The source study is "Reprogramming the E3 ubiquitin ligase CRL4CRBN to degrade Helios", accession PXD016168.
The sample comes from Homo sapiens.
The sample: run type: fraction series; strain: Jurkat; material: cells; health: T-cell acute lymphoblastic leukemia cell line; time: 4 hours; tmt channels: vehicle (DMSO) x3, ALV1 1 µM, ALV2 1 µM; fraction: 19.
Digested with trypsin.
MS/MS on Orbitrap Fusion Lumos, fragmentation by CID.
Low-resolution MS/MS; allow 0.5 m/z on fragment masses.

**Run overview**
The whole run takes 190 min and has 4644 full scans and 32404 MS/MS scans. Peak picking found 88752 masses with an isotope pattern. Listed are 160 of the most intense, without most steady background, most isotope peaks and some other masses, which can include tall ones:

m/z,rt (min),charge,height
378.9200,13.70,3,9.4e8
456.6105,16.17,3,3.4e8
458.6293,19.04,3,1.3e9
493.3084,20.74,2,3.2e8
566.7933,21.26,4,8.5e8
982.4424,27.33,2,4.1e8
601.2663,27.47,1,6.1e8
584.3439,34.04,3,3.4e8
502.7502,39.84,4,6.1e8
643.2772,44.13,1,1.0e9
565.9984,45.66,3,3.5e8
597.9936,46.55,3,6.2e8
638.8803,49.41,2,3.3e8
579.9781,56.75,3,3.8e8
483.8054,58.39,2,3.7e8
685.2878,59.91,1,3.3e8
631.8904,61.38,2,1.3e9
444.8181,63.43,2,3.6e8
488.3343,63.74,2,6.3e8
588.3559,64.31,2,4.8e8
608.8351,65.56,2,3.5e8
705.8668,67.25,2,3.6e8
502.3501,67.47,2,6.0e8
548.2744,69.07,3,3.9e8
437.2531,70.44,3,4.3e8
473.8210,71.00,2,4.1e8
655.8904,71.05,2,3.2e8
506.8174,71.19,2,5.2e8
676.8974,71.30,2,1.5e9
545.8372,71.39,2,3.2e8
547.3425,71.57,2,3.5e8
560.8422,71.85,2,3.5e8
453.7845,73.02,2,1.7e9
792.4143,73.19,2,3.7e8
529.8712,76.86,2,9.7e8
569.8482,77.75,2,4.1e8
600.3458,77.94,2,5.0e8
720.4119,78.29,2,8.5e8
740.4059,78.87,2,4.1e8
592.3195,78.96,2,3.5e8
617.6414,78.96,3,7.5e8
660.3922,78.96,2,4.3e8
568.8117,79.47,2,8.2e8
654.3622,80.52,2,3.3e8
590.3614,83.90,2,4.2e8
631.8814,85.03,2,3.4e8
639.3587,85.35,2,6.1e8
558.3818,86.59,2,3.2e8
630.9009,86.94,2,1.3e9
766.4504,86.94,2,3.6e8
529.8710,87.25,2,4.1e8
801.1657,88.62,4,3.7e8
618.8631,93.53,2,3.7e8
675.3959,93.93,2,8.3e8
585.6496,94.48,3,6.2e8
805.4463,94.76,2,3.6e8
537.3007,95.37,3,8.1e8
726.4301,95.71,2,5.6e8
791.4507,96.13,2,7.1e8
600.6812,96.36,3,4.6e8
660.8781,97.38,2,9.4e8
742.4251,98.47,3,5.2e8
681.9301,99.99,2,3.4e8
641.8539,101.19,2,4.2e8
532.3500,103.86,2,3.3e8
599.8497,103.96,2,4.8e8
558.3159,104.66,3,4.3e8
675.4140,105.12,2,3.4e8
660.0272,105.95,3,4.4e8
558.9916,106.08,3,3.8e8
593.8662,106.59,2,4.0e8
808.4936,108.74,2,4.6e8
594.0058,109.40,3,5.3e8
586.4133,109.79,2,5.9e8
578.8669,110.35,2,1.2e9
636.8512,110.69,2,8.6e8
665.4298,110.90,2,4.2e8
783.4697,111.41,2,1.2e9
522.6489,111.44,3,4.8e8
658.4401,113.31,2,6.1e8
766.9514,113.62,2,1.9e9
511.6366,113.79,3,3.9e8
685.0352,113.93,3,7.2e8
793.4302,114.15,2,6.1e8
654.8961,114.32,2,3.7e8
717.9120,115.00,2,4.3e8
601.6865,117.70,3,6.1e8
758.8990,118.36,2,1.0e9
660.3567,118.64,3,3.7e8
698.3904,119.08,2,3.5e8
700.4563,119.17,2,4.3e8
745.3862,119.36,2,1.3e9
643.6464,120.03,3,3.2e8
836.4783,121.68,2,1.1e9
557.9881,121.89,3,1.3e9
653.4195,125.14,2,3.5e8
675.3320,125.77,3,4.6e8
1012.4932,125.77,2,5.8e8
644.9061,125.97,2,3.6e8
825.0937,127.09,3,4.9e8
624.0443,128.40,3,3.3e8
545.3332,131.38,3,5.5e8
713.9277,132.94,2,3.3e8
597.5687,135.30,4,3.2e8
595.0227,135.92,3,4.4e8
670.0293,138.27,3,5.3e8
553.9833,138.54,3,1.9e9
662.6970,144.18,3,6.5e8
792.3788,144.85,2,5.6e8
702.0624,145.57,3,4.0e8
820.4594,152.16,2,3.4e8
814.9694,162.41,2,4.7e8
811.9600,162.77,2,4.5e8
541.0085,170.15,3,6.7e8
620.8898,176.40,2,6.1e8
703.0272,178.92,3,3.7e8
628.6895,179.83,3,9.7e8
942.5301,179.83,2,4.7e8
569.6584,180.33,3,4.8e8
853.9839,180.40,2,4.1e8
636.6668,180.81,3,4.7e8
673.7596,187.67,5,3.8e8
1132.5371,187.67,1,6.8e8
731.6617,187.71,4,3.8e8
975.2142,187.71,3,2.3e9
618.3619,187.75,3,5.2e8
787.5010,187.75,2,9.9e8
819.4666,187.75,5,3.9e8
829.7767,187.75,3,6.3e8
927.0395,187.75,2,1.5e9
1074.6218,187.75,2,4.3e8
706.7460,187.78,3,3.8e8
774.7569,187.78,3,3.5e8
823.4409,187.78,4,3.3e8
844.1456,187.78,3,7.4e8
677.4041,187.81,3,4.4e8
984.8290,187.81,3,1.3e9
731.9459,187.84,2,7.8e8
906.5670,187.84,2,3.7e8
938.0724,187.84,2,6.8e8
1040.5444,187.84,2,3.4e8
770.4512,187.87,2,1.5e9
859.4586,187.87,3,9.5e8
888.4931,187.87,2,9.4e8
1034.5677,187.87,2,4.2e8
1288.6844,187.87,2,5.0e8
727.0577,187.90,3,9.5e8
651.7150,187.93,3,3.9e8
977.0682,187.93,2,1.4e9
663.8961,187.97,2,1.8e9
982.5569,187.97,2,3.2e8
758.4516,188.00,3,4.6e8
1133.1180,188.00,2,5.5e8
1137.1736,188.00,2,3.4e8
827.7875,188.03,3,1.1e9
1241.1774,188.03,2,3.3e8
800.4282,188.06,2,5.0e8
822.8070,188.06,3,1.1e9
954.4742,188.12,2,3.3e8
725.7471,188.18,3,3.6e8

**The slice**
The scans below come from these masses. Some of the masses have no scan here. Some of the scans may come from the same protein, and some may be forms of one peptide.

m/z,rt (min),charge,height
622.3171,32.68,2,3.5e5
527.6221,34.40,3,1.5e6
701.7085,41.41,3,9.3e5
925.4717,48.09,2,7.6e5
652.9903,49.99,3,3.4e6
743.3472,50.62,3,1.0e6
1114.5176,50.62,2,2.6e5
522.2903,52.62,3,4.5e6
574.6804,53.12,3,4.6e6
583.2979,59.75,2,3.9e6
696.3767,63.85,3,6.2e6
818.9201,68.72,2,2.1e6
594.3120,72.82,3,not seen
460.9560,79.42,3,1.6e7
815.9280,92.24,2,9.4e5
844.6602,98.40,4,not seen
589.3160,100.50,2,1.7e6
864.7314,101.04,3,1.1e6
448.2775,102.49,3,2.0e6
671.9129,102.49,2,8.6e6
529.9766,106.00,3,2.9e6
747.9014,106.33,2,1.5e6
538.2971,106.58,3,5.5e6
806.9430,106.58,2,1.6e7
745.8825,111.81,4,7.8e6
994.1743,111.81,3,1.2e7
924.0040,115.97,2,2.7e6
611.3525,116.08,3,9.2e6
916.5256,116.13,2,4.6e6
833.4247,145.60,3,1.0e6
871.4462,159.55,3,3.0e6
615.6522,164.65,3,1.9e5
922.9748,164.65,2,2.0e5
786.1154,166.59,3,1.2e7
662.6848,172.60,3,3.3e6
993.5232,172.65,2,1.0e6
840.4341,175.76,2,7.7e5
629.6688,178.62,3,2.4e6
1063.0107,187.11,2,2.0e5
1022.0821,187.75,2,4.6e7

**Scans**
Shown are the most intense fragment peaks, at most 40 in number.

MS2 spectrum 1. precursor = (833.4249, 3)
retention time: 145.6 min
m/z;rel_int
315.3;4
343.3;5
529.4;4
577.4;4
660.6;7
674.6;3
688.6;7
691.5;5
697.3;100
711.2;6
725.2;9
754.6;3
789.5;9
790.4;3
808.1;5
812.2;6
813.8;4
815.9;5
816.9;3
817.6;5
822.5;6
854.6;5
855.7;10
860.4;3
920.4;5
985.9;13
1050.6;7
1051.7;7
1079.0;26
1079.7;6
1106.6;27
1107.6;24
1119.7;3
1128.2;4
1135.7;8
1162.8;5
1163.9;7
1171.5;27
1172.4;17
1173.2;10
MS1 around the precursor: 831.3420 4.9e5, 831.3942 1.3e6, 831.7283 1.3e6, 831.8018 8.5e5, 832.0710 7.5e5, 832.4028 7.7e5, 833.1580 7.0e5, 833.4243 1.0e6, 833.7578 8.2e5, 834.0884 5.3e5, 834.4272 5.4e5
Peptide call: [TMT6plex]-LWMEAMDGREPVYNSNK[TMT6plex] (high)
Source protein: Rho GTPase-activating protein 26 (ARHGAP26, Q9UNA1)
Annotation:
m/z 577.4: y3
m/z 691.5: y4
m/z 854.6: y5
m/z 1050.6: y7
m/z 697.3: y10++
m/z 754.6: y11++
m/z 855.7: y13++
m/z 985.9: y15++
m/z 1079.0: y16++
m/z 343.3: b1
m/z 529.4: b2
m/z 789.5: b4
m/z 860.4: b5
m/z 1106.6: b7
m/z 725.2: b10++
m/z 315.3: a1
m/z 790.4: b4 isotope
m/z 1107.6: b7 isotope

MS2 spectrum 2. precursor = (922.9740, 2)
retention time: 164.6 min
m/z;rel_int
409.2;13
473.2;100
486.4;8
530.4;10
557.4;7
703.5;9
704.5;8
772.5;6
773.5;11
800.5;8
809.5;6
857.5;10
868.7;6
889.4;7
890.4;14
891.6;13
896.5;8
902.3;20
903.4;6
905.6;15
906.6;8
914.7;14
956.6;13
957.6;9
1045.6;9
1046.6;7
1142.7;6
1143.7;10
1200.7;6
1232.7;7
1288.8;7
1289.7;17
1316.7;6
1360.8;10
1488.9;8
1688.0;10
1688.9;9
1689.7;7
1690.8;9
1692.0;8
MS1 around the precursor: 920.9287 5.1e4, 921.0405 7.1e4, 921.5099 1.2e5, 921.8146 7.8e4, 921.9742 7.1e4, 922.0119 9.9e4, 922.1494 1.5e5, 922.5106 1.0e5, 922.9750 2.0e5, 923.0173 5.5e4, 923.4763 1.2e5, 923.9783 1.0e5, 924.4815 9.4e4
Peptide call: [TMT6plex]-GAQAGWGVWGPSWTR (fairly high)
Source protein: Linker for activation of T-cells family member 1 (LAT, O43561)
Annotation:
m/z 703.5: y6
m/z 889.4: y7
m/z 1045.6: y9
m/z 1288.8: y11
m/z 486.4: b3
m/z 557.4: b4
m/z 800.5: b6
m/z 857.5: b7
m/z 956.6: b8
m/z 1142.7: b9
m/z 772.5: a6
m/z 957.6: b8 isotope
m/z 1046.6: y9 isotope

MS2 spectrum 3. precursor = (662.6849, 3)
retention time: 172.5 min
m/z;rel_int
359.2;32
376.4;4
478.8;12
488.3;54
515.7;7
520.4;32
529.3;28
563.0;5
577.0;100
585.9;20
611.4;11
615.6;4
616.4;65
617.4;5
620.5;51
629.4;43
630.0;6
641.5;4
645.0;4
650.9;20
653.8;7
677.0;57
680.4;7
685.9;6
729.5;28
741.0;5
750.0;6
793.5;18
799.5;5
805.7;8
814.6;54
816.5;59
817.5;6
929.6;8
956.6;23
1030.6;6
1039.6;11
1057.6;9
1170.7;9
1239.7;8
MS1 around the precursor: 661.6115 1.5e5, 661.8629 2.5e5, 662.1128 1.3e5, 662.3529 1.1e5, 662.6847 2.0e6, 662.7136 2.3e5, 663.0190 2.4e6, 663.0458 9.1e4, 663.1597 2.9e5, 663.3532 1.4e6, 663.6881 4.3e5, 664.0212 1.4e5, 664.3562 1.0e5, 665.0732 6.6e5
Peptide call: [TMT6plex]-SFSELYTLSLQEPSR (high)
Source protein: Signal-induced proliferation-associated protein 1 (SIPA1, Q96FS4)
Annotation:
m/z 359.2: y3
m/z 488.3: y4
m/z 616.4: y5
m/z 729.5: y6
m/z 816.5: y7
m/z 929.6: y8
m/z 1030.6: y9
m/z 515.7: y9++
m/z 653.8: y11++
m/z 680.4: b4
m/z 793.5: b5
m/z 956.6: b6
m/z 478.8: b6++
m/z 1057.6: b7
m/z 529.3: b7++
m/z 1170.7: b8
m/z 585.9: b8++
m/z 629.4: b9++
m/z 685.9: b10++
m/z 750.0: b11++
m/z 814.6: b12++
m/z 799.5: y7-NH3
m/z 645.0: y11-H2O++
m/z 1039.6: b7-H2O
m/z 520.4: b7-H2O++
m/z 577.0: b8-H2O++
m/z 1239.7: b9-H2O
m/z 620.5: b9-H2O++
m/z 677.0: b10-H2O++
m/z 741.0: b11-H2O++
m/z 805.7: b12-H2O++
m/z 617.4: y5 isotope
m/z 817.5: y7 isotope

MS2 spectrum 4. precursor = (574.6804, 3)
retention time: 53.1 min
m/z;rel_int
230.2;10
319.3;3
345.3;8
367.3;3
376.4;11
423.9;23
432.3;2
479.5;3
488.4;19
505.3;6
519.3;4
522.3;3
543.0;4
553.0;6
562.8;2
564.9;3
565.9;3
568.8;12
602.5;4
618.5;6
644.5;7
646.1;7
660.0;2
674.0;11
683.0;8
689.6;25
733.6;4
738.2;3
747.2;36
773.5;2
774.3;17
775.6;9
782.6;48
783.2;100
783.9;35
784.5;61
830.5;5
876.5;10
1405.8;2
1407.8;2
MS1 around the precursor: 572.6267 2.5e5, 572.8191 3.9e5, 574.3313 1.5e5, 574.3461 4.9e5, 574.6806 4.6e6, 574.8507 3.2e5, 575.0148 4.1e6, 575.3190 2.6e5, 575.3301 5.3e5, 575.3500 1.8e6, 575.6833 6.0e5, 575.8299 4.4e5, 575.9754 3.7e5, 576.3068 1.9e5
Peptide call: [TMT6plex]-DSSVEELK[TMT6plex]K[TMT6plex] (high)
Source protein: RNA polymerase II-associated protein 3 (RPAP3, Q9H6T3)
Annotation:
m/z 376.4: y1
m/z 733.6: y2
m/z 367.3: y2++
m/z 423.9: y3++
m/z 488.4: y4++
m/z 553.0: y5++
m/z 602.5: y6++
m/z 646.1: y7++
m/z 689.6: y8++
m/z 345.3: b1
m/z 432.3: b2
m/z 519.3: b3
m/z 618.5: b4
m/z 876.5: b6
m/z 674.0: b8++
m/z 479.5: y4-H2O++
m/z 568.8: p-H2O+++

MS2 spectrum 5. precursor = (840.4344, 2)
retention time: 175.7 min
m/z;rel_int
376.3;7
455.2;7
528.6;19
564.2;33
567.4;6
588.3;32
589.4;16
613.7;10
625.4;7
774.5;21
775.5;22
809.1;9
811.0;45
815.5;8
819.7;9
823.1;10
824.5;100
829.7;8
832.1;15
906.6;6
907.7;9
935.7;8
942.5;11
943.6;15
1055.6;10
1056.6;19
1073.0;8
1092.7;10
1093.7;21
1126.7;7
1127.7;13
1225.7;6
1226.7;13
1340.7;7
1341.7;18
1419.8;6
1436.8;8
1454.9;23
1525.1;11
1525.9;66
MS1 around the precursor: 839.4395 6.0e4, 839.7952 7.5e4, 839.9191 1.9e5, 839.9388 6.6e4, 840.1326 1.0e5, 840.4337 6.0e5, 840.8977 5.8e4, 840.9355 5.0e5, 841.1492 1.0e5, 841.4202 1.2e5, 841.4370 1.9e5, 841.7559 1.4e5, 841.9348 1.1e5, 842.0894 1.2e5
Peptide call: [TMT6plex]-DQDWPALAVDLAH (high)
Source protein: Rab3 GTPase-activating protein non-catalytic subunit (RAB3GAP2, Q9H2M9)
Annotation:
m/z 625.4: y6
m/z 906.6: y9
m/z 1092.7: y10
m/z 588.3: b3
m/z 774.5: b4
m/z 942.5: b6
m/z 1055.6: b7
m/z 1126.7: b8
m/z 1225.7: b9
m/z 1340.7: b10
m/z 1436.8: b11-NH3
m/z 589.4: b3 isotope

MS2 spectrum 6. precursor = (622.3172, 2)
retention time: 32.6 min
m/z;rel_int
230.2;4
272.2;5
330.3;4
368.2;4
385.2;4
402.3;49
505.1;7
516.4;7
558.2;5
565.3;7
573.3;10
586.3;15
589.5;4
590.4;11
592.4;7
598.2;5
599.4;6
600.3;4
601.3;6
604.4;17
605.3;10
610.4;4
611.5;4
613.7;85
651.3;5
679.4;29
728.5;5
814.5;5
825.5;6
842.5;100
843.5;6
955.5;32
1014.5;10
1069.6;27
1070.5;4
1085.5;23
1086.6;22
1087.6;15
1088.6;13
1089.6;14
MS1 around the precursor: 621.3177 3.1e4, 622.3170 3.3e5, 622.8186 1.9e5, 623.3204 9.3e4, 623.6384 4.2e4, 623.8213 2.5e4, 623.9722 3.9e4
Peptide call: [TMT6plex]-GDNYYLNR (high)
Source protein: Phenylalanine--tRNA ligase, mitochondrial (FARS2, O95363)
Annotation:
m/z 565.3: y4
m/z 728.5: y5
m/z 842.5: y6
m/z 516.4: b3
m/z 679.4: b4
m/z 955.5: b6
m/z 1069.6: b7
m/z 272.2: y2-NH3
m/z 651.3: a4
m/z 814.5: a5
m/z 402.3: y3 or b2
m/z 613.7: p-H2O++
m/z 843.5: y6 isotope
m/z 1070.5: b7 isotope

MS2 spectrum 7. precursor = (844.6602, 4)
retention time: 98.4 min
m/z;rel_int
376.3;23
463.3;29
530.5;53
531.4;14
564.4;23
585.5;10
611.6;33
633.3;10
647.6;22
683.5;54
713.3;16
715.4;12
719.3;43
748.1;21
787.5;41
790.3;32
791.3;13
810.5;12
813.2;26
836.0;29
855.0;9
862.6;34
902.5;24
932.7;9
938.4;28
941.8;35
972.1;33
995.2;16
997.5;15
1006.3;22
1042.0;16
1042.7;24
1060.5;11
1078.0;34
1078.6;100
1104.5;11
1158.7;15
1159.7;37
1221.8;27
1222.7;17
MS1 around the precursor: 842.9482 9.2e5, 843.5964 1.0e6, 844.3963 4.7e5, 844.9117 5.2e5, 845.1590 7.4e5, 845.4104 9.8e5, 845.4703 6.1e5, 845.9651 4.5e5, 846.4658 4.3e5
Peptide call: [TMT6plex]-C[Carbamidomethyl]IMEVSC[Carbamidomethyl]GQAESSEK[TMT6plex]PNAEDMTSK[TMT6plex] (fairly high)
Source protein: Isoform 3 of Protein arginine N-methyltransferase 1 (PRMT1, Q99873-3) (or a close relative)
Annotation:
m/z 376.3: y1
m/z 463.3: y2
m/z 564.4: y3
m/z 810.5: y5
m/z 1221.8: y9
m/z 611.6: y9++
m/z 941.8: y13++
m/z 1006.3: y14++
m/z 1042.0: y15++
m/z 862.6: b5
m/z 683.5: b10++
m/z 1078.0: b15++
m/z 932.7: y13-H2O++
m/z 1222.7: y9 isotope

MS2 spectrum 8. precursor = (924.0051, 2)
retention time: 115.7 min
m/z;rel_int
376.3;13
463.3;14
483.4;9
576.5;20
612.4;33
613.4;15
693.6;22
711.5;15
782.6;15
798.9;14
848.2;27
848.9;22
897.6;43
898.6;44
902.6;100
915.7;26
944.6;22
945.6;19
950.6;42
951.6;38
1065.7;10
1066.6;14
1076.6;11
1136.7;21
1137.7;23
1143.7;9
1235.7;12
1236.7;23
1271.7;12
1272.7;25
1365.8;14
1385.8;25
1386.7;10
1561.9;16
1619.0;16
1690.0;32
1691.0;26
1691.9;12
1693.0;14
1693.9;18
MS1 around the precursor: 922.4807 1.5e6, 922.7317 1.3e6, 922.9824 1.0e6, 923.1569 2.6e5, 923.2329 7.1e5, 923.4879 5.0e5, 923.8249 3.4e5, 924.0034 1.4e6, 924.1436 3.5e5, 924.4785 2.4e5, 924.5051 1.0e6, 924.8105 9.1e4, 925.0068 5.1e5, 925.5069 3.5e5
Peptide call: [TMT6plex]-GPVEVADNMELSK[TMT6plex] (high)
Source protein: Outer kinetochore KNL1 complex subunit KNL1 (KNL1, Q8NG31)
Annotation:
m/z 376.3: y1
m/z 463.3: y2
m/z 576.5: y3
m/z 950.6: y6
m/z 1065.7: y7
m/z 1136.7: y8
m/z 1235.7: y9
m/z 483.4: b3
m/z 612.4: b4
m/z 711.5: b5
m/z 782.6: b6
m/z 897.6: b7
m/z 1271.7: b10
m/z 693.6: b5-H2O
m/z 613.4: b4 isotope

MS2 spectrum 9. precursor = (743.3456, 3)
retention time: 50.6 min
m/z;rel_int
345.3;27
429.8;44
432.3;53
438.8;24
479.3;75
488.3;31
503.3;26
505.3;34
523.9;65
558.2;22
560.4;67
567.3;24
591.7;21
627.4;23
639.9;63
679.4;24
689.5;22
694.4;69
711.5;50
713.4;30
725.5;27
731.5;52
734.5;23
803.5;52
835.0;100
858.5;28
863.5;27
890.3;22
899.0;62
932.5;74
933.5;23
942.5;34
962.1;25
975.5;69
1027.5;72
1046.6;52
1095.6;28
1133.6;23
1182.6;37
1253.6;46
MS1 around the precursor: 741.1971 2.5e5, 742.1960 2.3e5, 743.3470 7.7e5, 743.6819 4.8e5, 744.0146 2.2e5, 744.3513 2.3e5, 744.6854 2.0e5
Peptide call: [TMT6plex]-DSDGANSVASYENEGASGIR (high)
Source protein: Linker for activation of T-cells family member 1 (LAT, O43561)
Annotation:
m/z 503.3: y5
m/z 560.4: y6
m/z 689.5: y7
m/z 803.5: y8
m/z 932.5: y9
m/z 1095.6: y10
m/z 1182.6: y11
m/z 591.7: y11++
m/z 1253.6: y12
m/z 627.4: y12++
m/z 438.8: b7++
m/z 975.5: b8
m/z 1046.6: b9
m/z 1133.6: b10
m/z 567.3: b10++
m/z 713.4: b12++
m/z 835.0: b14++
m/z 863.5: b15++
m/z 1027.5: b19++
m/z 858.5: b7-H2O
m/z 558.2: b10-H2O++
m/z 639.9: b11-H2O++
m/z 962.1: b18-H2O++
m/z 345.3: y3 or b1
m/z 432.3: y4 or b2
m/z 899.0: y18++ or b16++
m/z 942.5: y19++ or b17++
m/z 933.5: y9 isotope

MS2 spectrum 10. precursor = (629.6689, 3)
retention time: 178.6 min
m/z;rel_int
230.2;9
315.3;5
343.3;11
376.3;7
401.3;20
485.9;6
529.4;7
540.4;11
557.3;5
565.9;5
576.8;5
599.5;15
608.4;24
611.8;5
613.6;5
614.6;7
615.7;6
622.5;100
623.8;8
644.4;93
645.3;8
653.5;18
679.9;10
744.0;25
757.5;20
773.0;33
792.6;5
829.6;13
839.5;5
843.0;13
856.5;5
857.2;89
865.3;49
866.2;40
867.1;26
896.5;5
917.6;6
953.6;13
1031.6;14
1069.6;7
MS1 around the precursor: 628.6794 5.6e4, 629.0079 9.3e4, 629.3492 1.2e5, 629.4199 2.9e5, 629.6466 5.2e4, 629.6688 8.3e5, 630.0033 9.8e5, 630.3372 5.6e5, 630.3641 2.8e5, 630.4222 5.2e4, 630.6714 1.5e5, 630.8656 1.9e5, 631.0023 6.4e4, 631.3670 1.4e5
Peptide call: [TMT6plex]-LWDLC[Carbamidomethyl]GGWLRPER (high)
Source protein: Zinc finger protein 496 (ZNF496, Q96IT1)
Annotation:
m/z 401.3: y3
m/z 557.3: y4
m/z 856.5: y6
m/z 485.9: y8++
m/z 565.9: y9++
m/z 622.5: y10++
m/z 679.9: y11++
m/z 773.0: y12++
m/z 343.3: b1
m/z 529.4: b2
m/z 644.4: b3
m/z 757.5: b4
m/z 917.6: b5
m/z 1031.6: b7
m/z 744.0: b10++
m/z 792.6: b11++
m/z 857.2: b12++
m/z 540.4: y4-NH3
m/z 653.5: y5-NH3
m/z 839.5: y6-NH3
m/z 896.5: y7-NH3
m/z 953.6: y8-NH3
m/z 315.3: a1
m/z 623.8: p-H2O+++
m/z 645.3: b3 isotope

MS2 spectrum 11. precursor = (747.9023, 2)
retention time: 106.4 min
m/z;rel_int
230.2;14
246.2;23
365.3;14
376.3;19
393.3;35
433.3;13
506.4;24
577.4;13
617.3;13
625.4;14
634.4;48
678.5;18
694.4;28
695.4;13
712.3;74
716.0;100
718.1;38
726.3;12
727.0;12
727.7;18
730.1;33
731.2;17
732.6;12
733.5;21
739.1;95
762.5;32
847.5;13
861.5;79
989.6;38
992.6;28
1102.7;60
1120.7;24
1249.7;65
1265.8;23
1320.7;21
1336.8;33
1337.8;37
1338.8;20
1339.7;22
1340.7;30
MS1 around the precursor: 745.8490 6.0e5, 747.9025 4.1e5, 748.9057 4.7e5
Peptide call: [TMT6plex]-YLQQVMQEAR (high)
Source protein: Schlafen family member 5 (SLFN5, Q08AF3)
Annotation:
m/z 246.2: y2
m/z 634.4: y5
m/z 733.5: y6
m/z 989.6: y8
m/z 1102.7: y9
m/z 393.3: b1
m/z 506.4: b2
m/z 762.5: b4
m/z 992.6: b6
m/z 1120.7: b7
m/z 1249.7: b8
m/z 1320.7: b9
m/z 365.3: a1
m/z 617.3: b3-NH3 or y5-NH3
m/z 861.5: y7 or b5
m/z 739.1: p-H2O++

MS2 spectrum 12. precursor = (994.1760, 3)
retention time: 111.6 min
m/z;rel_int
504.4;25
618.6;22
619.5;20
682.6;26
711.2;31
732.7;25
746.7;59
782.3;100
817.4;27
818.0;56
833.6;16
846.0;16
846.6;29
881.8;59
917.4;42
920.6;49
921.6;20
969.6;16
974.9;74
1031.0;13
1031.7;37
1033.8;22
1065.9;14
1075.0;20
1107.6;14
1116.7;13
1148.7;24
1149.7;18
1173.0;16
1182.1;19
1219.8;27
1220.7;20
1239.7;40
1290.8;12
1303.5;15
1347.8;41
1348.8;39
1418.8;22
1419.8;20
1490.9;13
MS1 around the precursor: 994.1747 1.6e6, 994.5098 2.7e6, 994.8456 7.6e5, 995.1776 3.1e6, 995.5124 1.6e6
Peptide call: [TMT6plex]-TEYFAQHEQGAAAGAADISTLDQK[TMT6plex] (high)
Source protein: HAUS augmin-like complex subunit 7 (HAUS7, Q99871)
Annotation:
m/z 504.4: y2
m/z 619.5: y3
m/z 732.7: y4
m/z 833.6: y5
m/z 920.6: y6
m/z 1033.8: y7
m/z 1148.7: y8
m/z 1219.8: y9
m/z 1290.8: y10
m/z 1347.8: y11
m/z 1418.8: y12
m/z 969.6: b6
m/z 618.6: b8++
m/z 682.6: b9++
m/z 711.2: b10++
m/z 746.7: b11++
m/z 782.3: b12++
m/z 817.4: b13++
m/z 846.0: b14++
m/z 881.8: b15++
m/z 917.4: b16++
m/z 974.9: b17++
m/z 1031.0: b18++
m/z 1075.0: b19++
m/z 1303.5: b23++
m/z 921.6: y6 isotope
m/z 1149.7: y8 isotope
m/z 1220.7: y9 isotope
m/z 1348.8: y11 isotope
m/z 1419.8: y12 isotope

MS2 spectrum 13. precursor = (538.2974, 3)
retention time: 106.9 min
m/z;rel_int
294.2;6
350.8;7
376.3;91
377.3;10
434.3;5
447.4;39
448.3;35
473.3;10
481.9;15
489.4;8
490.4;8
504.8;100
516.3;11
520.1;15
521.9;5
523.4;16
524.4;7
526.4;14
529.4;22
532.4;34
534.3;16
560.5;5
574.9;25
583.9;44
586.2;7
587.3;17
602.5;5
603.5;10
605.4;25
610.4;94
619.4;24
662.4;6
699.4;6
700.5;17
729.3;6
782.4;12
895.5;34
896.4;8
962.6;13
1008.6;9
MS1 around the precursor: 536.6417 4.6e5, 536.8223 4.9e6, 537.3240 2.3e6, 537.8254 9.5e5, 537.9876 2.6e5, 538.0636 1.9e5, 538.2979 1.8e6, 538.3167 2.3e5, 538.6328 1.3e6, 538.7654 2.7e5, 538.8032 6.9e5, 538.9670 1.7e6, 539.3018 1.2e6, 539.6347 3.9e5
Peptide call: [TMT6plex]-C[Carbamidomethyl]YNDLLASAK[TMT6plex] (high)
Source protein: Centrosomal protein of 55 kDa (CEP55, Q53EZ4)
Annotation:
m/z 376.3: y1
m/z 447.4: y2
m/z 534.3: y3
m/z 605.4: y4
m/z 782.4: b4
m/z 895.5: b5
m/z 1008.6: b6
m/z 504.8: b6++
m/z 583.9: b8++
m/z 619.4: b9++
m/z 587.3: y4-H2O
m/z 700.5: y5-H2O
m/z 350.8: y5-H2O++
m/z 521.9: y8-H2O++
m/z 603.5: y9-H2O++
m/z 574.9: b8-H2O++
m/z 610.4: b9-H2O++
m/z 532.4: p-H2O+++
m/z 377.3: y1 isotope
m/z 896.4: b5 isotope

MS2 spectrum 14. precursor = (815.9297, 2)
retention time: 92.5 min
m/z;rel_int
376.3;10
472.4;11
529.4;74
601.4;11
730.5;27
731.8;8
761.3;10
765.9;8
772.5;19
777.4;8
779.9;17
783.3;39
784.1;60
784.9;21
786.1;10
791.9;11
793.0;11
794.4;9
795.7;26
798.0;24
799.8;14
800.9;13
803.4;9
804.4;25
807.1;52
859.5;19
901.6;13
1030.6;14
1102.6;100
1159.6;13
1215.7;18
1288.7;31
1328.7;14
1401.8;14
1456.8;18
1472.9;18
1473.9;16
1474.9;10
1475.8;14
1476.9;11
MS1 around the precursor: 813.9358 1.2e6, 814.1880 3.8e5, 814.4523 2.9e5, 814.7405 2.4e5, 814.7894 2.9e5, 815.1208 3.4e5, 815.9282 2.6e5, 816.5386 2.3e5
Peptide call: [TMT6plex]-LEEEEQDILQR (high)
Source protein: E3 ubiquitin-protein ligase TRIM39 (TRIM39, Q9HCM9)
Annotation:
m/z 529.4: y4
m/z 772.5: y6
m/z 901.6: y7
m/z 1030.6: y8
m/z 1159.6: y9
m/z 1288.7: y10
m/z 472.4: b2
m/z 601.4: b3
m/z 730.5: b4
m/z 859.5: b5
m/z 1102.6: b7
m/z 1215.7: b8
m/z 1328.7: b9
m/z 1456.8: b10
m/z 807.1: p-H2O++

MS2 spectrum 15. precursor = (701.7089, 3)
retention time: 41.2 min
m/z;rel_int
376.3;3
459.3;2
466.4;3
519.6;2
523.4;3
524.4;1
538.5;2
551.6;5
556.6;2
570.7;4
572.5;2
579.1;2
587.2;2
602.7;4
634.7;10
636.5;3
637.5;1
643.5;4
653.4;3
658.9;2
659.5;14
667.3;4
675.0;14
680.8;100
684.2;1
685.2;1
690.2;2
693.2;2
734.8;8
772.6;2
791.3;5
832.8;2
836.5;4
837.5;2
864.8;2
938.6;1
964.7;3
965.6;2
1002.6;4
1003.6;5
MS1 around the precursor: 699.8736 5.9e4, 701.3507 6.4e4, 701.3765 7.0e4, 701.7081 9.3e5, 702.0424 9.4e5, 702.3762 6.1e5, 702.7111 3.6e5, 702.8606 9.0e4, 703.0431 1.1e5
Peptide call: [TMT6plex]-M[Oxidation]QQLNAAHQEALM[Oxidation]K[TMT6plex] (high)
Source protein: Kinetochore protein Nuf2 (NUF2, Q9BZD4)
Annotation:
m/z 376.3: y1
m/z 523.4: y2
m/z 636.5: y3
m/z 836.5: y5
m/z 964.7: y6
m/z 551.6: y7++
m/z 1002.6: b7
m/z 634.7: b9++
m/z 524.4: y2 isotope
m/z 637.5: y3 isotope
m/z 837.5: y5 isotope
m/z 965.6: y6 isotope

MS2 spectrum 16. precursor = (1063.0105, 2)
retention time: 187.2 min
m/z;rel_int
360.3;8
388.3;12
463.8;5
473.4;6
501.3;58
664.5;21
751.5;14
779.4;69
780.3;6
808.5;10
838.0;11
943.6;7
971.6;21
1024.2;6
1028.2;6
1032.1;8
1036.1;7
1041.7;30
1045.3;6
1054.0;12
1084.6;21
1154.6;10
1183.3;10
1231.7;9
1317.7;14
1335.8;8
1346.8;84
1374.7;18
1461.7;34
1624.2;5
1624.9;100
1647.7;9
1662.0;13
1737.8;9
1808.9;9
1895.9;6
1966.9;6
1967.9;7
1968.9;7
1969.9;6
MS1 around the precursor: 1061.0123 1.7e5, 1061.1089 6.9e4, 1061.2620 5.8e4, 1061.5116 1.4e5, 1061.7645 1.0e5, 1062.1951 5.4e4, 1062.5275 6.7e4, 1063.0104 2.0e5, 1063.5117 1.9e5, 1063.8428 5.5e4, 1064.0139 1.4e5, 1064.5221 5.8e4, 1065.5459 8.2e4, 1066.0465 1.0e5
Peptide call: [TMT6plex]-SAIYSGYIFDYDYYR (high)
Source protein: RNA-binding protein Raly (RALY, Q9UKM9)
Annotation:
m/z 501.3: y3
m/z 779.4: y5
m/z 1041.7: y7
m/z 1154.6: y8
m/z 1317.7: y9
m/z 1374.7: y10
m/z 1461.7: y11
m/z 1737.8: y13
m/z 1808.9: y14
m/z 388.3: b2
m/z 664.5: b4
m/z 751.5: b5
m/z 808.5: b6
m/z 971.6: b7
m/z 1084.6: b8
m/z 1231.7: b9
m/z 1346.8: b10
m/z 360.3: a2
m/z 473.4: a3
m/z 943.6: a7
m/z 1624.9: b12 or y12
m/z 1054.0: p-H2O++
m/z 780.3: y5 isotope

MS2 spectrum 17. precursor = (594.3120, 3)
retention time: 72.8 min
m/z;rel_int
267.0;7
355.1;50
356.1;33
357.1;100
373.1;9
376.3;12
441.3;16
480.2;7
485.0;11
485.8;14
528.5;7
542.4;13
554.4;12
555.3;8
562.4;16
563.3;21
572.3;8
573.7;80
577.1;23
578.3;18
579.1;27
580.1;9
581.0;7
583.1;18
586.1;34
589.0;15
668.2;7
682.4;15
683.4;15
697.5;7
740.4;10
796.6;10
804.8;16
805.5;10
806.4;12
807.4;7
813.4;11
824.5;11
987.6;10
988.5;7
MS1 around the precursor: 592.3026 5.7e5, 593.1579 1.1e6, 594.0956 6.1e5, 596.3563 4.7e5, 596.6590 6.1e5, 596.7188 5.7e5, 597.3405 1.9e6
Peptide call: [TMT6plex]-AFNSSSYLQLHER (fairly high)
Source protein: Zinc finger protein 490 (ZNF490, Q9ULM2)
Annotation:
m/z 441.3: y3
m/z 554.4: y4
m/z 682.4: y5
m/z 480.2: y7++
m/z 562.4: b3
m/z 805.5: b6-H2O
m/z 485.0: b7-H2O++

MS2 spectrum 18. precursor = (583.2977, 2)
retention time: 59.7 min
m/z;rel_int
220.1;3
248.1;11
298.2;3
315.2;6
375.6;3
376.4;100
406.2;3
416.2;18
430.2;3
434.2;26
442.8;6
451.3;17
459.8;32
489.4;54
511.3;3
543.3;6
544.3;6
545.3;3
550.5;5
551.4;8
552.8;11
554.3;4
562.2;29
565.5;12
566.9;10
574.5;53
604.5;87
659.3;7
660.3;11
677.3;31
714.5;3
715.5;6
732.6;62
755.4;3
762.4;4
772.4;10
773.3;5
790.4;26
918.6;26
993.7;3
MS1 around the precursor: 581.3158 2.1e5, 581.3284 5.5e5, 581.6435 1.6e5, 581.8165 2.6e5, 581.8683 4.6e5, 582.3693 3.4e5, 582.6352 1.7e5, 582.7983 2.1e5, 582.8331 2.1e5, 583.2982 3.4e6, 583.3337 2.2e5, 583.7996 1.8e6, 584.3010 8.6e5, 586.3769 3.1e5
Peptide call: C[Carbamidomethyl]SWQDLK[TMT6plex] (high)
Source protein: Serine/arginine-rich splicing factor 6 (SRSF6, Q13247) (or a close relative)
Annotation:
m/z 376.4: y1
m/z 489.4: y2
m/z 604.5: y3
m/z 732.6: y4
m/z 918.6: y5
m/z 459.8: y5++
m/z 248.1: b2
m/z 434.2: b3
m/z 562.2: b4
m/z 677.3: b5
m/z 790.4: b6
m/z 714.5: y4-H2O
m/z 715.5: y4-NH3
m/z 416.2: b3-H2O
m/z 659.3: b5-H2O
m/z 660.3: b5-NH3
m/z 772.4: b6-H2O
m/z 220.1: a2
m/z 406.2: a3
m/z 762.4: a6
m/z 574.5: p-H2O++

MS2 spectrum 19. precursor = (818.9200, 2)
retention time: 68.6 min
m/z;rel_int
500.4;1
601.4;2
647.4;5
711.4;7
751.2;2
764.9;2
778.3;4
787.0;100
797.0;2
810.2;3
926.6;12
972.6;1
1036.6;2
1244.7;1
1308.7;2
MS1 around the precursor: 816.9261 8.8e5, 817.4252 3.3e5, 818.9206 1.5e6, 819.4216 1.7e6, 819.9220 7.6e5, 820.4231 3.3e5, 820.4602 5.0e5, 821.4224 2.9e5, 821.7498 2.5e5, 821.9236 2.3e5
Peptide call: [TMT6plex]-VGNTPLDM[Oxidation]NQFR (fairly high)
Source protein: Peroxisomal carnitine O-octanoyltransferase (CROT, Q9UKG9)
Annotation:
m/z 711.4: y5
m/z 1036.6: y8
m/z 1308.7: y11
m/z 500.4: b3
m/z 601.4: b4
m/z 926.6: b7
m/z 810.2: p-H2O++

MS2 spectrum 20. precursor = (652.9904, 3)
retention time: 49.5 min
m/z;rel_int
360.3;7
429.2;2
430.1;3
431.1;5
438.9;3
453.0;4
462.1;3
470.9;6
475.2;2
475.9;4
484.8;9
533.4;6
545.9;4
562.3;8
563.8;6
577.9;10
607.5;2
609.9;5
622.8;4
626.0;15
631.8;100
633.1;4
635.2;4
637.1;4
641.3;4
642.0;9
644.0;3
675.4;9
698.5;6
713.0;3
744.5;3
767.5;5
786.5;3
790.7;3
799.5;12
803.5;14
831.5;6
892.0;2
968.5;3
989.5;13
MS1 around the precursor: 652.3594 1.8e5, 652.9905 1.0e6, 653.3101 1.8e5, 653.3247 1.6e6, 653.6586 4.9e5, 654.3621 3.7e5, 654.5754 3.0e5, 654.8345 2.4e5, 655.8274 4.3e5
Peptide call: [TMT6plex]-M[Oxidation]GVPNSHWQLSDANR (high)
Source protein: Phosphatidylinositol-3,5-bisphosphate 3-phosphatase MTMR6 (MTMR6, Q9Y217)
Annotation:
m/z 360.3: y3
m/z 562.3: y5
m/z 675.4: y6
m/z 803.5: y7
m/z 989.5: y8
m/z 563.8: y9++
m/z 607.5: y10++
m/z 713.0: y12++
m/z 533.4: b3
m/z 744.5: b5
m/z 831.5: b6
m/z 968.5: b7
m/z 484.8: b7++
m/z 577.9: b8++
m/z 642.0: b9++
m/z 698.5: b10++
m/z 799.5: b12++
m/z 892.0: b14++
m/z 786.5: y7-NH3

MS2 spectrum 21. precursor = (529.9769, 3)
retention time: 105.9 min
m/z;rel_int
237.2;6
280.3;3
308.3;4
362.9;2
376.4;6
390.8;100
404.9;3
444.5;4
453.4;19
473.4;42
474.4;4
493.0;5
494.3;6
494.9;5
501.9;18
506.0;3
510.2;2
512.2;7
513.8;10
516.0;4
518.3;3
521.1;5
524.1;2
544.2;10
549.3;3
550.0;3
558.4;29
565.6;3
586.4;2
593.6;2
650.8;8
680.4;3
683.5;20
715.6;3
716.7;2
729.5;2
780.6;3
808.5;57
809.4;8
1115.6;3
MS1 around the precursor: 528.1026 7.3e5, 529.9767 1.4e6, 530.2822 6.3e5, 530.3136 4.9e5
Peptide call: [TMT6plex]-FSTDQPPLPK[TMT6plex] (high)
Source protein: Outer kinetochore KNL1 complex subunit KNL1 (KNL1, Q8NG31)
Annotation:
m/z 376.4: y1
m/z 473.4: y2
m/z 237.2: y2++
m/z 586.4: y3
m/z 683.5: y4
m/z 780.6: y5
m/z 390.8: y5++
m/z 680.4: b4
m/z 808.5: b5
m/z 404.9: b5++
m/z 453.4: b6++
m/z 501.9: b7++
m/z 1115.6: b8
m/z 558.4: b8++
m/z 549.3: b8-H2O++
m/z 474.4: y2 isotope
m/z 809.4: b5 isotope

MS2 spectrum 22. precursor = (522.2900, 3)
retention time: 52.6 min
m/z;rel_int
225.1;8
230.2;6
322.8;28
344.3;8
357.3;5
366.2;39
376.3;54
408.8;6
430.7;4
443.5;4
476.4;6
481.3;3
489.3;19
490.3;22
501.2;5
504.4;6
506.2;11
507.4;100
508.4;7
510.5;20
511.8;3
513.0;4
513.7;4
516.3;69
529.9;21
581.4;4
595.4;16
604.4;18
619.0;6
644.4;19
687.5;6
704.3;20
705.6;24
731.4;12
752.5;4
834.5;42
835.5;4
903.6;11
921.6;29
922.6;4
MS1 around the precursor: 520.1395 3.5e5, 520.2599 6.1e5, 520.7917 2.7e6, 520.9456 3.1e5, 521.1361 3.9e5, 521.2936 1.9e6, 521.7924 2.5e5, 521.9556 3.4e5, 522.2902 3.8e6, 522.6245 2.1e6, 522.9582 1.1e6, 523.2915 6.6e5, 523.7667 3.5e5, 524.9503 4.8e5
Peptide call: [TMT6plex]-VFQTESHMK[TMT6plex] (high)
Source protein: Outer kinetochore KNL1 complex subunit KNL1 (KNL1, Q8NG31)
Annotation:
m/z 376.3: y1
m/z 507.4: y2
m/z 644.4: y3
m/z 322.8: y3++
m/z 731.4: y4
m/z 366.2: y4++
m/z 430.7: y5++
m/z 481.3: y6++
m/z 619.0: y8++
m/z 476.4: b2
m/z 604.4: b3
m/z 834.5: b5
m/z 921.6: b6
m/z 529.9: b7++
m/z 595.4: b8++
m/z 489.3: y2-H2O
m/z 490.3: y2-NH3
m/z 357.3: y4-H2O++
m/z 687.5: b4-H2O
m/z 344.3: b4-H2O++
m/z 408.8: b5-H2O++
m/z 903.6: b6-H2O
m/z 516.3: p-H2O+++
m/z 508.4: y2 isotope
m/z 835.5: b5 isotope
m/z 922.6: b6 isotope

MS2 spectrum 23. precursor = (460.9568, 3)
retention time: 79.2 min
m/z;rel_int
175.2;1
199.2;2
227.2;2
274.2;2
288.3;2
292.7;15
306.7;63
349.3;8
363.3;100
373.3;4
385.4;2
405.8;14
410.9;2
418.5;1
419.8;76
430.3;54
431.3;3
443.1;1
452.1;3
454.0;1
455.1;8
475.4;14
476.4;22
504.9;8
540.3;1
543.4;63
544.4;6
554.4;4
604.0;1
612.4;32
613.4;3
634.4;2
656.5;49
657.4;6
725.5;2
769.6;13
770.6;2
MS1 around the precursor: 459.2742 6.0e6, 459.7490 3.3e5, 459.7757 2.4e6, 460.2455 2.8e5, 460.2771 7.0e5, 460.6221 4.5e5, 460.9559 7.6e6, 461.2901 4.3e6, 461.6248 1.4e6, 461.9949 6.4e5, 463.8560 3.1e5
Peptide call: [TMT6plex]-TSGHLLLGVVR (high)
Source protein: Double-strand-break repair protein rad21 homolog (RAD21, O60216) (or a close relative)
Annotation:
m/z 175.2: y1
m/z 373.3: y3
m/z 430.3: y4
m/z 543.4: y5
m/z 656.5: y6
m/z 769.6: y7
m/z 385.4: y7++
m/z 475.4: b3
m/z 612.4: b4
m/z 306.7: b4++
m/z 725.5: b5
m/z 363.3: b5++
m/z 419.8: b6++
m/z 476.4: b7++
m/z 504.9: b8++
m/z 554.4: b9++
m/z 455.1: p-H2O+++
m/z 431.3: y4 isotope
m/z 544.4: y5 isotope
m/z 613.4: b4 isotope
m/z 657.4: y6 isotope
m/z 770.6: y7 isotope

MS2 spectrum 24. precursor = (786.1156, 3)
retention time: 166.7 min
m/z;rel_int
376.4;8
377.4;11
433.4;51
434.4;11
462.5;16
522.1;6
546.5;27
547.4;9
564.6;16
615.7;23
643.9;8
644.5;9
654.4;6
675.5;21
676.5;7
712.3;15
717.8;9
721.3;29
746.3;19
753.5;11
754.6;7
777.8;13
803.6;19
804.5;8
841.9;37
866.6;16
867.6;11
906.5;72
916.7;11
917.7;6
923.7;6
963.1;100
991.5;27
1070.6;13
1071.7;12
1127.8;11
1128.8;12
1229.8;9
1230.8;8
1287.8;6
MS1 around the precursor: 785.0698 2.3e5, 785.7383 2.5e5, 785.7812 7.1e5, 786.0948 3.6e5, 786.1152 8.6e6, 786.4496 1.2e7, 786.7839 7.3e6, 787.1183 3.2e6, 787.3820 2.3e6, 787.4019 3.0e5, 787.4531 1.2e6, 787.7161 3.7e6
Peptide call: [TMT6plex]-SHTVVIGFGPSELQELGK[TMT6plex] (high)
Source protein: Outer kinetochore KNL1 complex subunit KNL1 (KNL1, Q8NG31)
Annotation:
m/z 376.4: y1
m/z 433.4: y2
m/z 546.5: y3
m/z 675.5: y4
m/z 803.6: y5
m/z 916.7: y6
m/z 1229.8: y9
m/z 615.7: y9++
m/z 643.9: y10++
m/z 717.8: y11++
m/z 746.3: y12++
m/z 654.4: b4
m/z 753.5: b5
m/z 377.4: b5++
m/z 866.6: b6
m/z 923.7: b7
m/z 462.5: b7++
m/z 1070.6: b8
m/z 1127.8: b9
m/z 564.6: b9++
m/z 721.3: b12++
m/z 777.8: b13++
m/z 841.9: b14++
m/z 991.5: b17++
m/z 434.4: y2 isotope
m/z 547.4: y3 isotope
m/z 676.5: y4 isotope
m/z 804.5: y5 isotope
m/z 867.6: b6 isotope
m/z 917.7: y6 isotope
m/z 1230.8: y9 isotope

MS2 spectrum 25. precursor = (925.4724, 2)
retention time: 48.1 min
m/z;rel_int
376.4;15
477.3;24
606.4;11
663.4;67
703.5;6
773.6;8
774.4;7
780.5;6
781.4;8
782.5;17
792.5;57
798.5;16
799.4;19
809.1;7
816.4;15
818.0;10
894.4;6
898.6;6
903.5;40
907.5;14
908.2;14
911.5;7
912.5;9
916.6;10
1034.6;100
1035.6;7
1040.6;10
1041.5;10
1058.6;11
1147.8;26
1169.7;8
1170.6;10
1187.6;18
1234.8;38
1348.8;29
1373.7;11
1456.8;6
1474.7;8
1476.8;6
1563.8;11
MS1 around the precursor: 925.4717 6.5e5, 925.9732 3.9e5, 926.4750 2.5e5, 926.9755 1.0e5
Peptide call: NTASQNSILEEGETK[TMT6plex] (high)
Source protein: Disks large-associated protein 5 (DLGAP5, Q15398)
Annotation:
m/z 376.4: y1
m/z 477.3: y2
m/z 606.4: y3
m/z 663.4: y4
m/z 792.5: y5
m/z 1034.6: y7
m/z 1147.8: y8
m/z 1234.8: y9
m/z 1348.8: y10
m/z 1476.8: y11
m/z 1563.8: y12
m/z 782.5: y12++
m/z 818.0: y13++
m/z 703.5: b7
m/z 816.4: b8
m/z 1058.6: b10
m/z 1187.6: b11
m/z 1373.7: b13
m/z 1474.7: b14
m/z 903.5: y6-H2O
m/z 773.6: y12-H2O++
m/z 809.1: y13-H2O++
m/z 798.5: b8-H2O
m/z 799.4: b8-NH3
m/z 911.5: b9-H2O
m/z 912.5: b9-NH3
m/z 1040.6: b10-H2O
m/z 1041.5: b10-NH3
m/z 1169.7: b11-H2O
m/z 1170.6: b11-NH3
m/z 1456.8: b14-H2O
m/z 916.6: p-H2O++
m/z 1035.6: y7 isotope

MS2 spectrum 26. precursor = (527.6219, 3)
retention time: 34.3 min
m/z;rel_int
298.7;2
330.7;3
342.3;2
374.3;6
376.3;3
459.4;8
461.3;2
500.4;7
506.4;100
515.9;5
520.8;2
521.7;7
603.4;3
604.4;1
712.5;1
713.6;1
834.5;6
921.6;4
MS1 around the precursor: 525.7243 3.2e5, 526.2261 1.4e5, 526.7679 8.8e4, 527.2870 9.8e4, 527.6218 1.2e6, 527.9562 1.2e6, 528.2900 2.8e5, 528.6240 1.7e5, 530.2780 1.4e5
Compared with scan 22, the neutral mass is about 16.00 Da heavier. The peaks in common include scan 22's b5, b6 and y1. Shifted by that mass, divided by the ion's charge: that scan's b8++ to 603.4, y3++ to 330.7, y4++ to 374.3.
Peptide call: [TMT6plex]-VFQTESHM[Oxidation]K[TMT6plex] (high)
Source protein: Outer kinetochore KNL1 complex subunit KNL1 (KNL1, Q8NG31)
Annotation:
m/z 376.3: y1
m/z 330.7: y3++
m/z 374.3: y4++
m/z 834.5: b5
m/z 921.6: b6
m/z 603.4: b8++
m/z 506.4: y2-NH3

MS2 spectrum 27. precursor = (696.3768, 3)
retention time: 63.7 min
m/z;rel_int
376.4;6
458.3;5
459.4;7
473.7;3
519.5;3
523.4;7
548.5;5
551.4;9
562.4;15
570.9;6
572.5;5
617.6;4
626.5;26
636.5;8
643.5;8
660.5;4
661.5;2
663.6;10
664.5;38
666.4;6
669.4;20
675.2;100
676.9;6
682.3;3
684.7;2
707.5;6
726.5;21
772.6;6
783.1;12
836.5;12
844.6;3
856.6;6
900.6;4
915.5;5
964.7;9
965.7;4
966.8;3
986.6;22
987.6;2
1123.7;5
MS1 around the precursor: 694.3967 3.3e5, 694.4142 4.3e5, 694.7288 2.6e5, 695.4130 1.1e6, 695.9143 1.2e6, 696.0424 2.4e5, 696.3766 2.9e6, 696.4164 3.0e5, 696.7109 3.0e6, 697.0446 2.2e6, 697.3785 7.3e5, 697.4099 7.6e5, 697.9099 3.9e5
Relative to scan 15, this peptide measures about 16.00 Da lighter. Recurring here: scan 15's y1, y2, y3, y5, y6 and y7++. Moved by the same mass, divided by the ion's charge: that scan's b7 to 986.6, b9++ to 626.5.
Peptide call: [TMT6plex]-MQQLNAAHQEALM[Oxidation]K[TMT6plex] (high)
Source protein: Kinetochore protein Nuf2 (NUF2, Q9BZD4)
Annotation:
m/z 376.4: y1
m/z 523.4: y2
m/z 636.5: y3
m/z 707.5: y4
m/z 836.5: y5
m/z 964.7: y6
m/z 551.4: y7++
m/z 844.6: b5
m/z 915.5: b6
m/z 986.6: b7
m/z 1123.7: b8
m/z 562.4: b8++
m/z 626.5: b9++
m/z 726.5: b11++
m/z 783.1: b12++
m/z 856.6: b13++
m/z 965.7: y6 isotope
m/z 987.6: b7 isotope

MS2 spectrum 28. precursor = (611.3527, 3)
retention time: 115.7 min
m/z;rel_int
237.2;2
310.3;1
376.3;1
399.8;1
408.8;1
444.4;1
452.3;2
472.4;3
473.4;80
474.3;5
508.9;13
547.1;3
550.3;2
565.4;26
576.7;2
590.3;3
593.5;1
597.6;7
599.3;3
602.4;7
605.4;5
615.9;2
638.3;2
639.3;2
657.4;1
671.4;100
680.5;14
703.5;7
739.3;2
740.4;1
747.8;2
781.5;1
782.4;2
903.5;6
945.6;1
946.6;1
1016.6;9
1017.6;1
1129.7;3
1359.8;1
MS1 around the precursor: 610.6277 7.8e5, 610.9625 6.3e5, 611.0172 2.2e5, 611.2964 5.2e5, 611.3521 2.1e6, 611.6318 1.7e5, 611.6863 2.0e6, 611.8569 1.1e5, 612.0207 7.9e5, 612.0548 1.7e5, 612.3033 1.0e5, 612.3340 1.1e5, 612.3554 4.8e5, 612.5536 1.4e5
Peptide call: [TMT6plex]-LQTSDELLTEPK[TMT6plex] (high)
Source protein: RAD50-interacting protein 1 (RINT1, Q6NUQ1)
Annotation:
m/z 473.4: y2
m/z 602.4: y3
m/z 703.5: y4
m/z 903.5: b6
m/z 1016.6: b7
m/z 508.9: b7++
m/z 1129.7: b8
m/z 565.4: b8++
m/z 1359.8: b10
m/z 680.5: b10++
m/z 671.4: b10-H2O++
m/z 605.4: p-H2O+++
m/z 474.3: y2 isotope
m/z 1017.6: b7 isotope

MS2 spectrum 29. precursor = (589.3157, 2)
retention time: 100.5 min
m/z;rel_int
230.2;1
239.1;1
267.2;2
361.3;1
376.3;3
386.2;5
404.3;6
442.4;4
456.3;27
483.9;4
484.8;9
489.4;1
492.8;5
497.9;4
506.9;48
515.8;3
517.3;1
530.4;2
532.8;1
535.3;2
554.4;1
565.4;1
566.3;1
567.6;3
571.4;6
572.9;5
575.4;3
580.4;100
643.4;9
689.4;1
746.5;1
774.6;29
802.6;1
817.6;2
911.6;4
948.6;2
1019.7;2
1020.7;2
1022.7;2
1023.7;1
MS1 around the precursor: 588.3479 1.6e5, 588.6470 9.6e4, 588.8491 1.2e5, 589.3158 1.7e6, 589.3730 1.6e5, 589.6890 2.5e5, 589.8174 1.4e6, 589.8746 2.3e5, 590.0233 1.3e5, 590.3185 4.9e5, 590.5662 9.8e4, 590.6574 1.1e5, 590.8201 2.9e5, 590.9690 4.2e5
Peptide call: [TMT6plex]-TAAGLMHTF (high)
Source protein: Selenide, water dikinase 1 (SEPHS1, P49903) (or a close relative)
Annotation:
m/z 267.2: y2
m/z 404.3: y3
m/z 643.4: b5
m/z 774.6: b6
m/z 911.6: b7
m/z 506.9: b8++
m/z 386.2: y3-H2O
m/z 456.3: b7++ or b3-NH3
m/z 580.4: p-H2O++

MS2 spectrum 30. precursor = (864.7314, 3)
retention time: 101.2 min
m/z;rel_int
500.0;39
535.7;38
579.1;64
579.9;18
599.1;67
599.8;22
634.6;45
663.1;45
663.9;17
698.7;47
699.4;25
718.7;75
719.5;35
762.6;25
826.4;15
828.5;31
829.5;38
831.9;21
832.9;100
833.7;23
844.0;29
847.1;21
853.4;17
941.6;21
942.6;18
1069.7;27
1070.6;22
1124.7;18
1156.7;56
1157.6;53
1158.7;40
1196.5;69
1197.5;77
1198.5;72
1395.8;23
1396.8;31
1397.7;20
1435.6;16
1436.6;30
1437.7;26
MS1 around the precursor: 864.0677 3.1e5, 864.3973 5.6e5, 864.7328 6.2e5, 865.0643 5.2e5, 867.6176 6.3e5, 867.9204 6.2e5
Peptide call: [TMT6plex]-MLPAGEIGASPAAPC[Carbamidomethyl]C[Carbamidomethyl]SESGDER selected as M+1 (fairly high)
Source protein: RAD50-interacting protein 1 (RINT1, Q6NUQ1)
Annotation:
m/z 1196.5: y10
m/z 599.1: y10++
m/z 634.6: y11++
m/z 1435.6: y13
m/z 718.7: y13++
m/z 699.4: b5
m/z 828.5: b6
m/z 941.6: b7
m/z 1069.7: b9
m/z 1156.7: b10
m/z 663.1: b12++
m/z 1395.8: b13
m/z 698.7: b13++
m/z 1070.6: b9 isotope

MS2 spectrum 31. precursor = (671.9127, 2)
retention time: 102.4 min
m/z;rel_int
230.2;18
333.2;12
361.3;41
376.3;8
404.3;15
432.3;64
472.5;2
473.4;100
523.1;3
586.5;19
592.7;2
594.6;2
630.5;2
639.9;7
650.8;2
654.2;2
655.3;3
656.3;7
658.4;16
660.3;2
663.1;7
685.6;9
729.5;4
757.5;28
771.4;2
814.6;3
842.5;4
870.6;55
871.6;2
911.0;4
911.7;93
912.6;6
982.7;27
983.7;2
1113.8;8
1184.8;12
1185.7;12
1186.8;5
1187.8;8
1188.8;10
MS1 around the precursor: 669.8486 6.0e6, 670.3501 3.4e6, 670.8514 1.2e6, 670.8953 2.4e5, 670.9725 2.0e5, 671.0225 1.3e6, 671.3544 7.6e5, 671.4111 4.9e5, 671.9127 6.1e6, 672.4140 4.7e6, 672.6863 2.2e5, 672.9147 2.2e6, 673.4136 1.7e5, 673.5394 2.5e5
Peptide call: [TMT6plex]-MAPEVLPK[TMT6plex] (high)
Source protein: Cytochrome c oxidase subunit 6C (COX6C, P09669)
Annotation:
m/z 376.3: y1
m/z 473.4: y2
m/z 586.5: y3
m/z 685.6: y4
m/z 814.6: y5
m/z 911.7: y6
m/z 982.7: y7
m/z 361.3: b1
m/z 432.3: b2
m/z 658.4: b4
m/z 757.5: b5
m/z 870.6: b6
m/z 333.2: a1
m/z 404.3: a2
m/z 630.5: a4
m/z 729.5: a5
m/z 842.5: a6
m/z 663.1: p-H2O++
m/z 871.6: b6 isotope
m/z 912.6: y6 isotope
m/z 983.7: y7 isotope

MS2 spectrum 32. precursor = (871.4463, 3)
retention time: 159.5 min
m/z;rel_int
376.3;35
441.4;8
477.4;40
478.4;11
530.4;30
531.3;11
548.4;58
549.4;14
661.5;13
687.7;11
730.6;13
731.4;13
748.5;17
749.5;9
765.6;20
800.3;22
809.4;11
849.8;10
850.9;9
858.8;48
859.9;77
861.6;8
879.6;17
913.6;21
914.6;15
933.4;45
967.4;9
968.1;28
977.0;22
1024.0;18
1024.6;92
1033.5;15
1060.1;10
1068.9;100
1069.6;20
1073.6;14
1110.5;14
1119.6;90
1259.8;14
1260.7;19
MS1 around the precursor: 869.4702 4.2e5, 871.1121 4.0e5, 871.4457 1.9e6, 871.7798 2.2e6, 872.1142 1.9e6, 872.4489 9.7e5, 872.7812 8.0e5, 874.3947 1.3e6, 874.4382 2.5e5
Peptide call: [TMT6plex]-QQGEQIC[Carbamidomethyl]WGGSSSVMSLATK[TMT6plex] (high)
Source protein: HAUS augmin-like complex subunit 7 (HAUS7, Q99871)
Annotation:
m/z 376.3: y1
m/z 477.4: y2
m/z 548.4: y3
m/z 661.5: y4
m/z 748.5: y5
m/z 879.6: y6
m/z 800.3: b5
m/z 913.6: b6
m/z 1073.6: b7
m/z 1259.8: b8
m/z 687.7: b10++
m/z 933.4: b15++
m/z 1068.9: b18++
m/z 530.4: y3-H2O
m/z 861.6: y6-H2O
m/z 765.6: b12-H2O++
m/z 1024.0: b17-H2O++
m/z 478.4: y2 isotope
m/z 531.3: y3-H2O isotope
m/z 549.4: y3 isotope
m/z 749.5: y5 isotope
m/z 914.6: b6 isotope

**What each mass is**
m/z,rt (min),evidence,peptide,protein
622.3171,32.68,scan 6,[TMT6plex]-GDNYYLNR,FARS2
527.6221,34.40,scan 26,[TMT6plex]-VFQTESHM[Oxidation]K[TMT6plex],KNL1
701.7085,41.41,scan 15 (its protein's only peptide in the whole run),[TMT6plex]-M[Oxidation]QQLNAAHQEALM[Oxidation]K[TMT6plex],NUF2 (rests on one peptide)
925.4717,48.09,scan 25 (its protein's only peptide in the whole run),NTASQNSILEEGETK[TMT6plex],DLGAP5 (rests on one peptide)
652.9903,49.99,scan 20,[TMT6plex]-M[Oxidation]GVPNSHWQLSDANR,MTMR6
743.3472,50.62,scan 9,[TMT6plex]-DSDGANSVASYENEGASGIR,LAT
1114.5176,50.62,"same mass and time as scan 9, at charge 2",[TMT6plex]-DSDGANSVASYENEGASGIR,LAT
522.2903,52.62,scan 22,[TMT6plex]-VFQTESHMK[TMT6plex],KNL1
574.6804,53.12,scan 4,[TMT6plex]-DSSVEELK[TMT6plex]K[TMT6plex],RPAP3
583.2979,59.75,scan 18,C[Carbamidomethyl]SWQDLK[TMT6plex],SRSF6 (or a close relative)
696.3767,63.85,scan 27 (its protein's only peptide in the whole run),[TMT6plex]-MQQLNAAHQEALM[Oxidation]K[TMT6plex],NUF2 (rests on one peptide)
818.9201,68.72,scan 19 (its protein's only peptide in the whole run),[TMT6plex]-VGNTPLDM[Oxidation]NQFR,CROT (rests on one peptide)
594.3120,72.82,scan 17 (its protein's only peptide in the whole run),[TMT6plex]-AFNSSSYLQLHER,ZNF490 (rests on one peptide)
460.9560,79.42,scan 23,[TMT6plex]-TSGHLLLGVVR,RAD21 (or a close relative)
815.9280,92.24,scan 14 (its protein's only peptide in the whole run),[TMT6plex]-LEEEEQDILQR,TRIM39 (rests on one peptide)
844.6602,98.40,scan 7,[TMT6plex]-C[Carbamidomethyl]IMEVSC[Carbamidomethyl]GQAESSEK[TMT6plex]PNAEDMTSK[TMT6plex],PRMT1 (or a close relative)
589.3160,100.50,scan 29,[TMT6plex]-TAAGLMHTF,SEPHS1 (or a close relative)
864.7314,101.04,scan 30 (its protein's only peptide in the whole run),[TMT6plex]-MLPAGEIGASPAAPC[Carbamidomethyl]C[Carbamidomethyl]SESGDER selected as M+1,RINT1 (rests on one peptide)
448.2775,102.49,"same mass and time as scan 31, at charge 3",[TMT6plex]-MAPEVLPK[TMT6plex],COX6C
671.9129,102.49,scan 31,[TMT6plex]-MAPEVLPK[TMT6plex],COX6C
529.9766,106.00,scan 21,[TMT6plex]-FSTDQPPLPK[TMT6plex],KNL1
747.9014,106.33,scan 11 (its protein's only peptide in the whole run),[TMT6plex]-YLQQVMQEAR,SLFN5 (rests on one peptide)
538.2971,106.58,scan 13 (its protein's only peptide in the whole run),[TMT6plex]-C[Carbamidomethyl]YNDLLASAK[TMT6plex],CEP55 (rests on one peptide)
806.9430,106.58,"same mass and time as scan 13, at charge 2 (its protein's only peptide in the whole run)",[TMT6plex]-C[Carbamidomethyl]YNDLLASAK[TMT6plex],CEP55 (rests on one peptide)
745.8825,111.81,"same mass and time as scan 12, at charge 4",[TMT6plex]-TEYFAQHEQGAAAGAADISTLDQK[TMT6plex],HAUS7
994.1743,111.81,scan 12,[TMT6plex]-TEYFAQHEQGAAAGAADISTLDQK[TMT6plex],HAUS7
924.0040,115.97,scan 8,[TMT6plex]-GPVEVADNMELSK[TMT6plex],KNL1
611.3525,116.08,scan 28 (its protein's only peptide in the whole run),[TMT6plex]-LQTSDELLTEPK[TMT6plex],RINT1 (rests on one peptide)
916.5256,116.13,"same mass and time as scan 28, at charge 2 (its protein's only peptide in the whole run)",[TMT6plex]-LQTSDELLTEPK[TMT6plex],RINT1 (rests on one peptide)
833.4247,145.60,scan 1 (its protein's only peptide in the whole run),[TMT6plex]-LWMEAMDGREPVYNSNK[TMT6plex],ARHGAP26 (rests on one peptide)
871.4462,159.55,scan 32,[TMT6plex]-QQGEQIC[Carbamidomethyl]WGGSSSVMSLATK[TMT6plex],HAUS7
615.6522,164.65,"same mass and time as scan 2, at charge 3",[TMT6plex]-GAQAGWGVWGPSWTR,LAT
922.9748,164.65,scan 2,[TMT6plex]-GAQAGWGVWGPSWTR,LAT
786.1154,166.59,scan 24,[TMT6plex]-SHTVVIGFGPSELQELGK[TMT6plex],KNL1
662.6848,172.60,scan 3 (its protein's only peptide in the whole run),[TMT6plex]-SFSELYTLSLQEPSR,SIPA1 (rests on one peptide)
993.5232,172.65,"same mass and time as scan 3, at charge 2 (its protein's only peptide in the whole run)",[TMT6plex]-SFSELYTLSLQEPSR,SIPA1 (rests on one peptide)
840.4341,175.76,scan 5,[TMT6plex]-DQDWPALAVDLAH,RAB3GAP2
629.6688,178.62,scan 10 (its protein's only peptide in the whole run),[TMT6plex]-LWDLC[Carbamidomethyl]GGWLRPER,ZNF496 (rests on one peptide)
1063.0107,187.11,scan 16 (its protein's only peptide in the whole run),[TMT6plex]-SAIYSGYIFDYDYYR,RALY (rests on one peptide)
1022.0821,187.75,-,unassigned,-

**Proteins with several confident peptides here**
- Scans 2 and 9: 2 peptides of Linker for activation of T-cells family member 1 (LAT, O43561). These scans cover residues 100-134 of its 262 residues.
- Scans 8, 21, 22, 24 and 26: 4 peptides of Outer kinetochore KNL1 complex subunit KNL1 (KNL1, Q8NG31). These scans cover residues 67-75, 793-810, 1052-1064 and 1471-1480 of its 2342 residues.
- Scans 12 and 32: 2 peptides of HAUS augmin-like complex subunit 7 (HAUS7, Q99871). These scans cover residues 234-257 and 332-351 of its 358 residues.
- Scans 28 and 30: 2 peptides of RAD50-interacting protein 1 (RINT1, Q6NUQ1). These scans cover residues 1-23 and 277-288 of its 792 residues.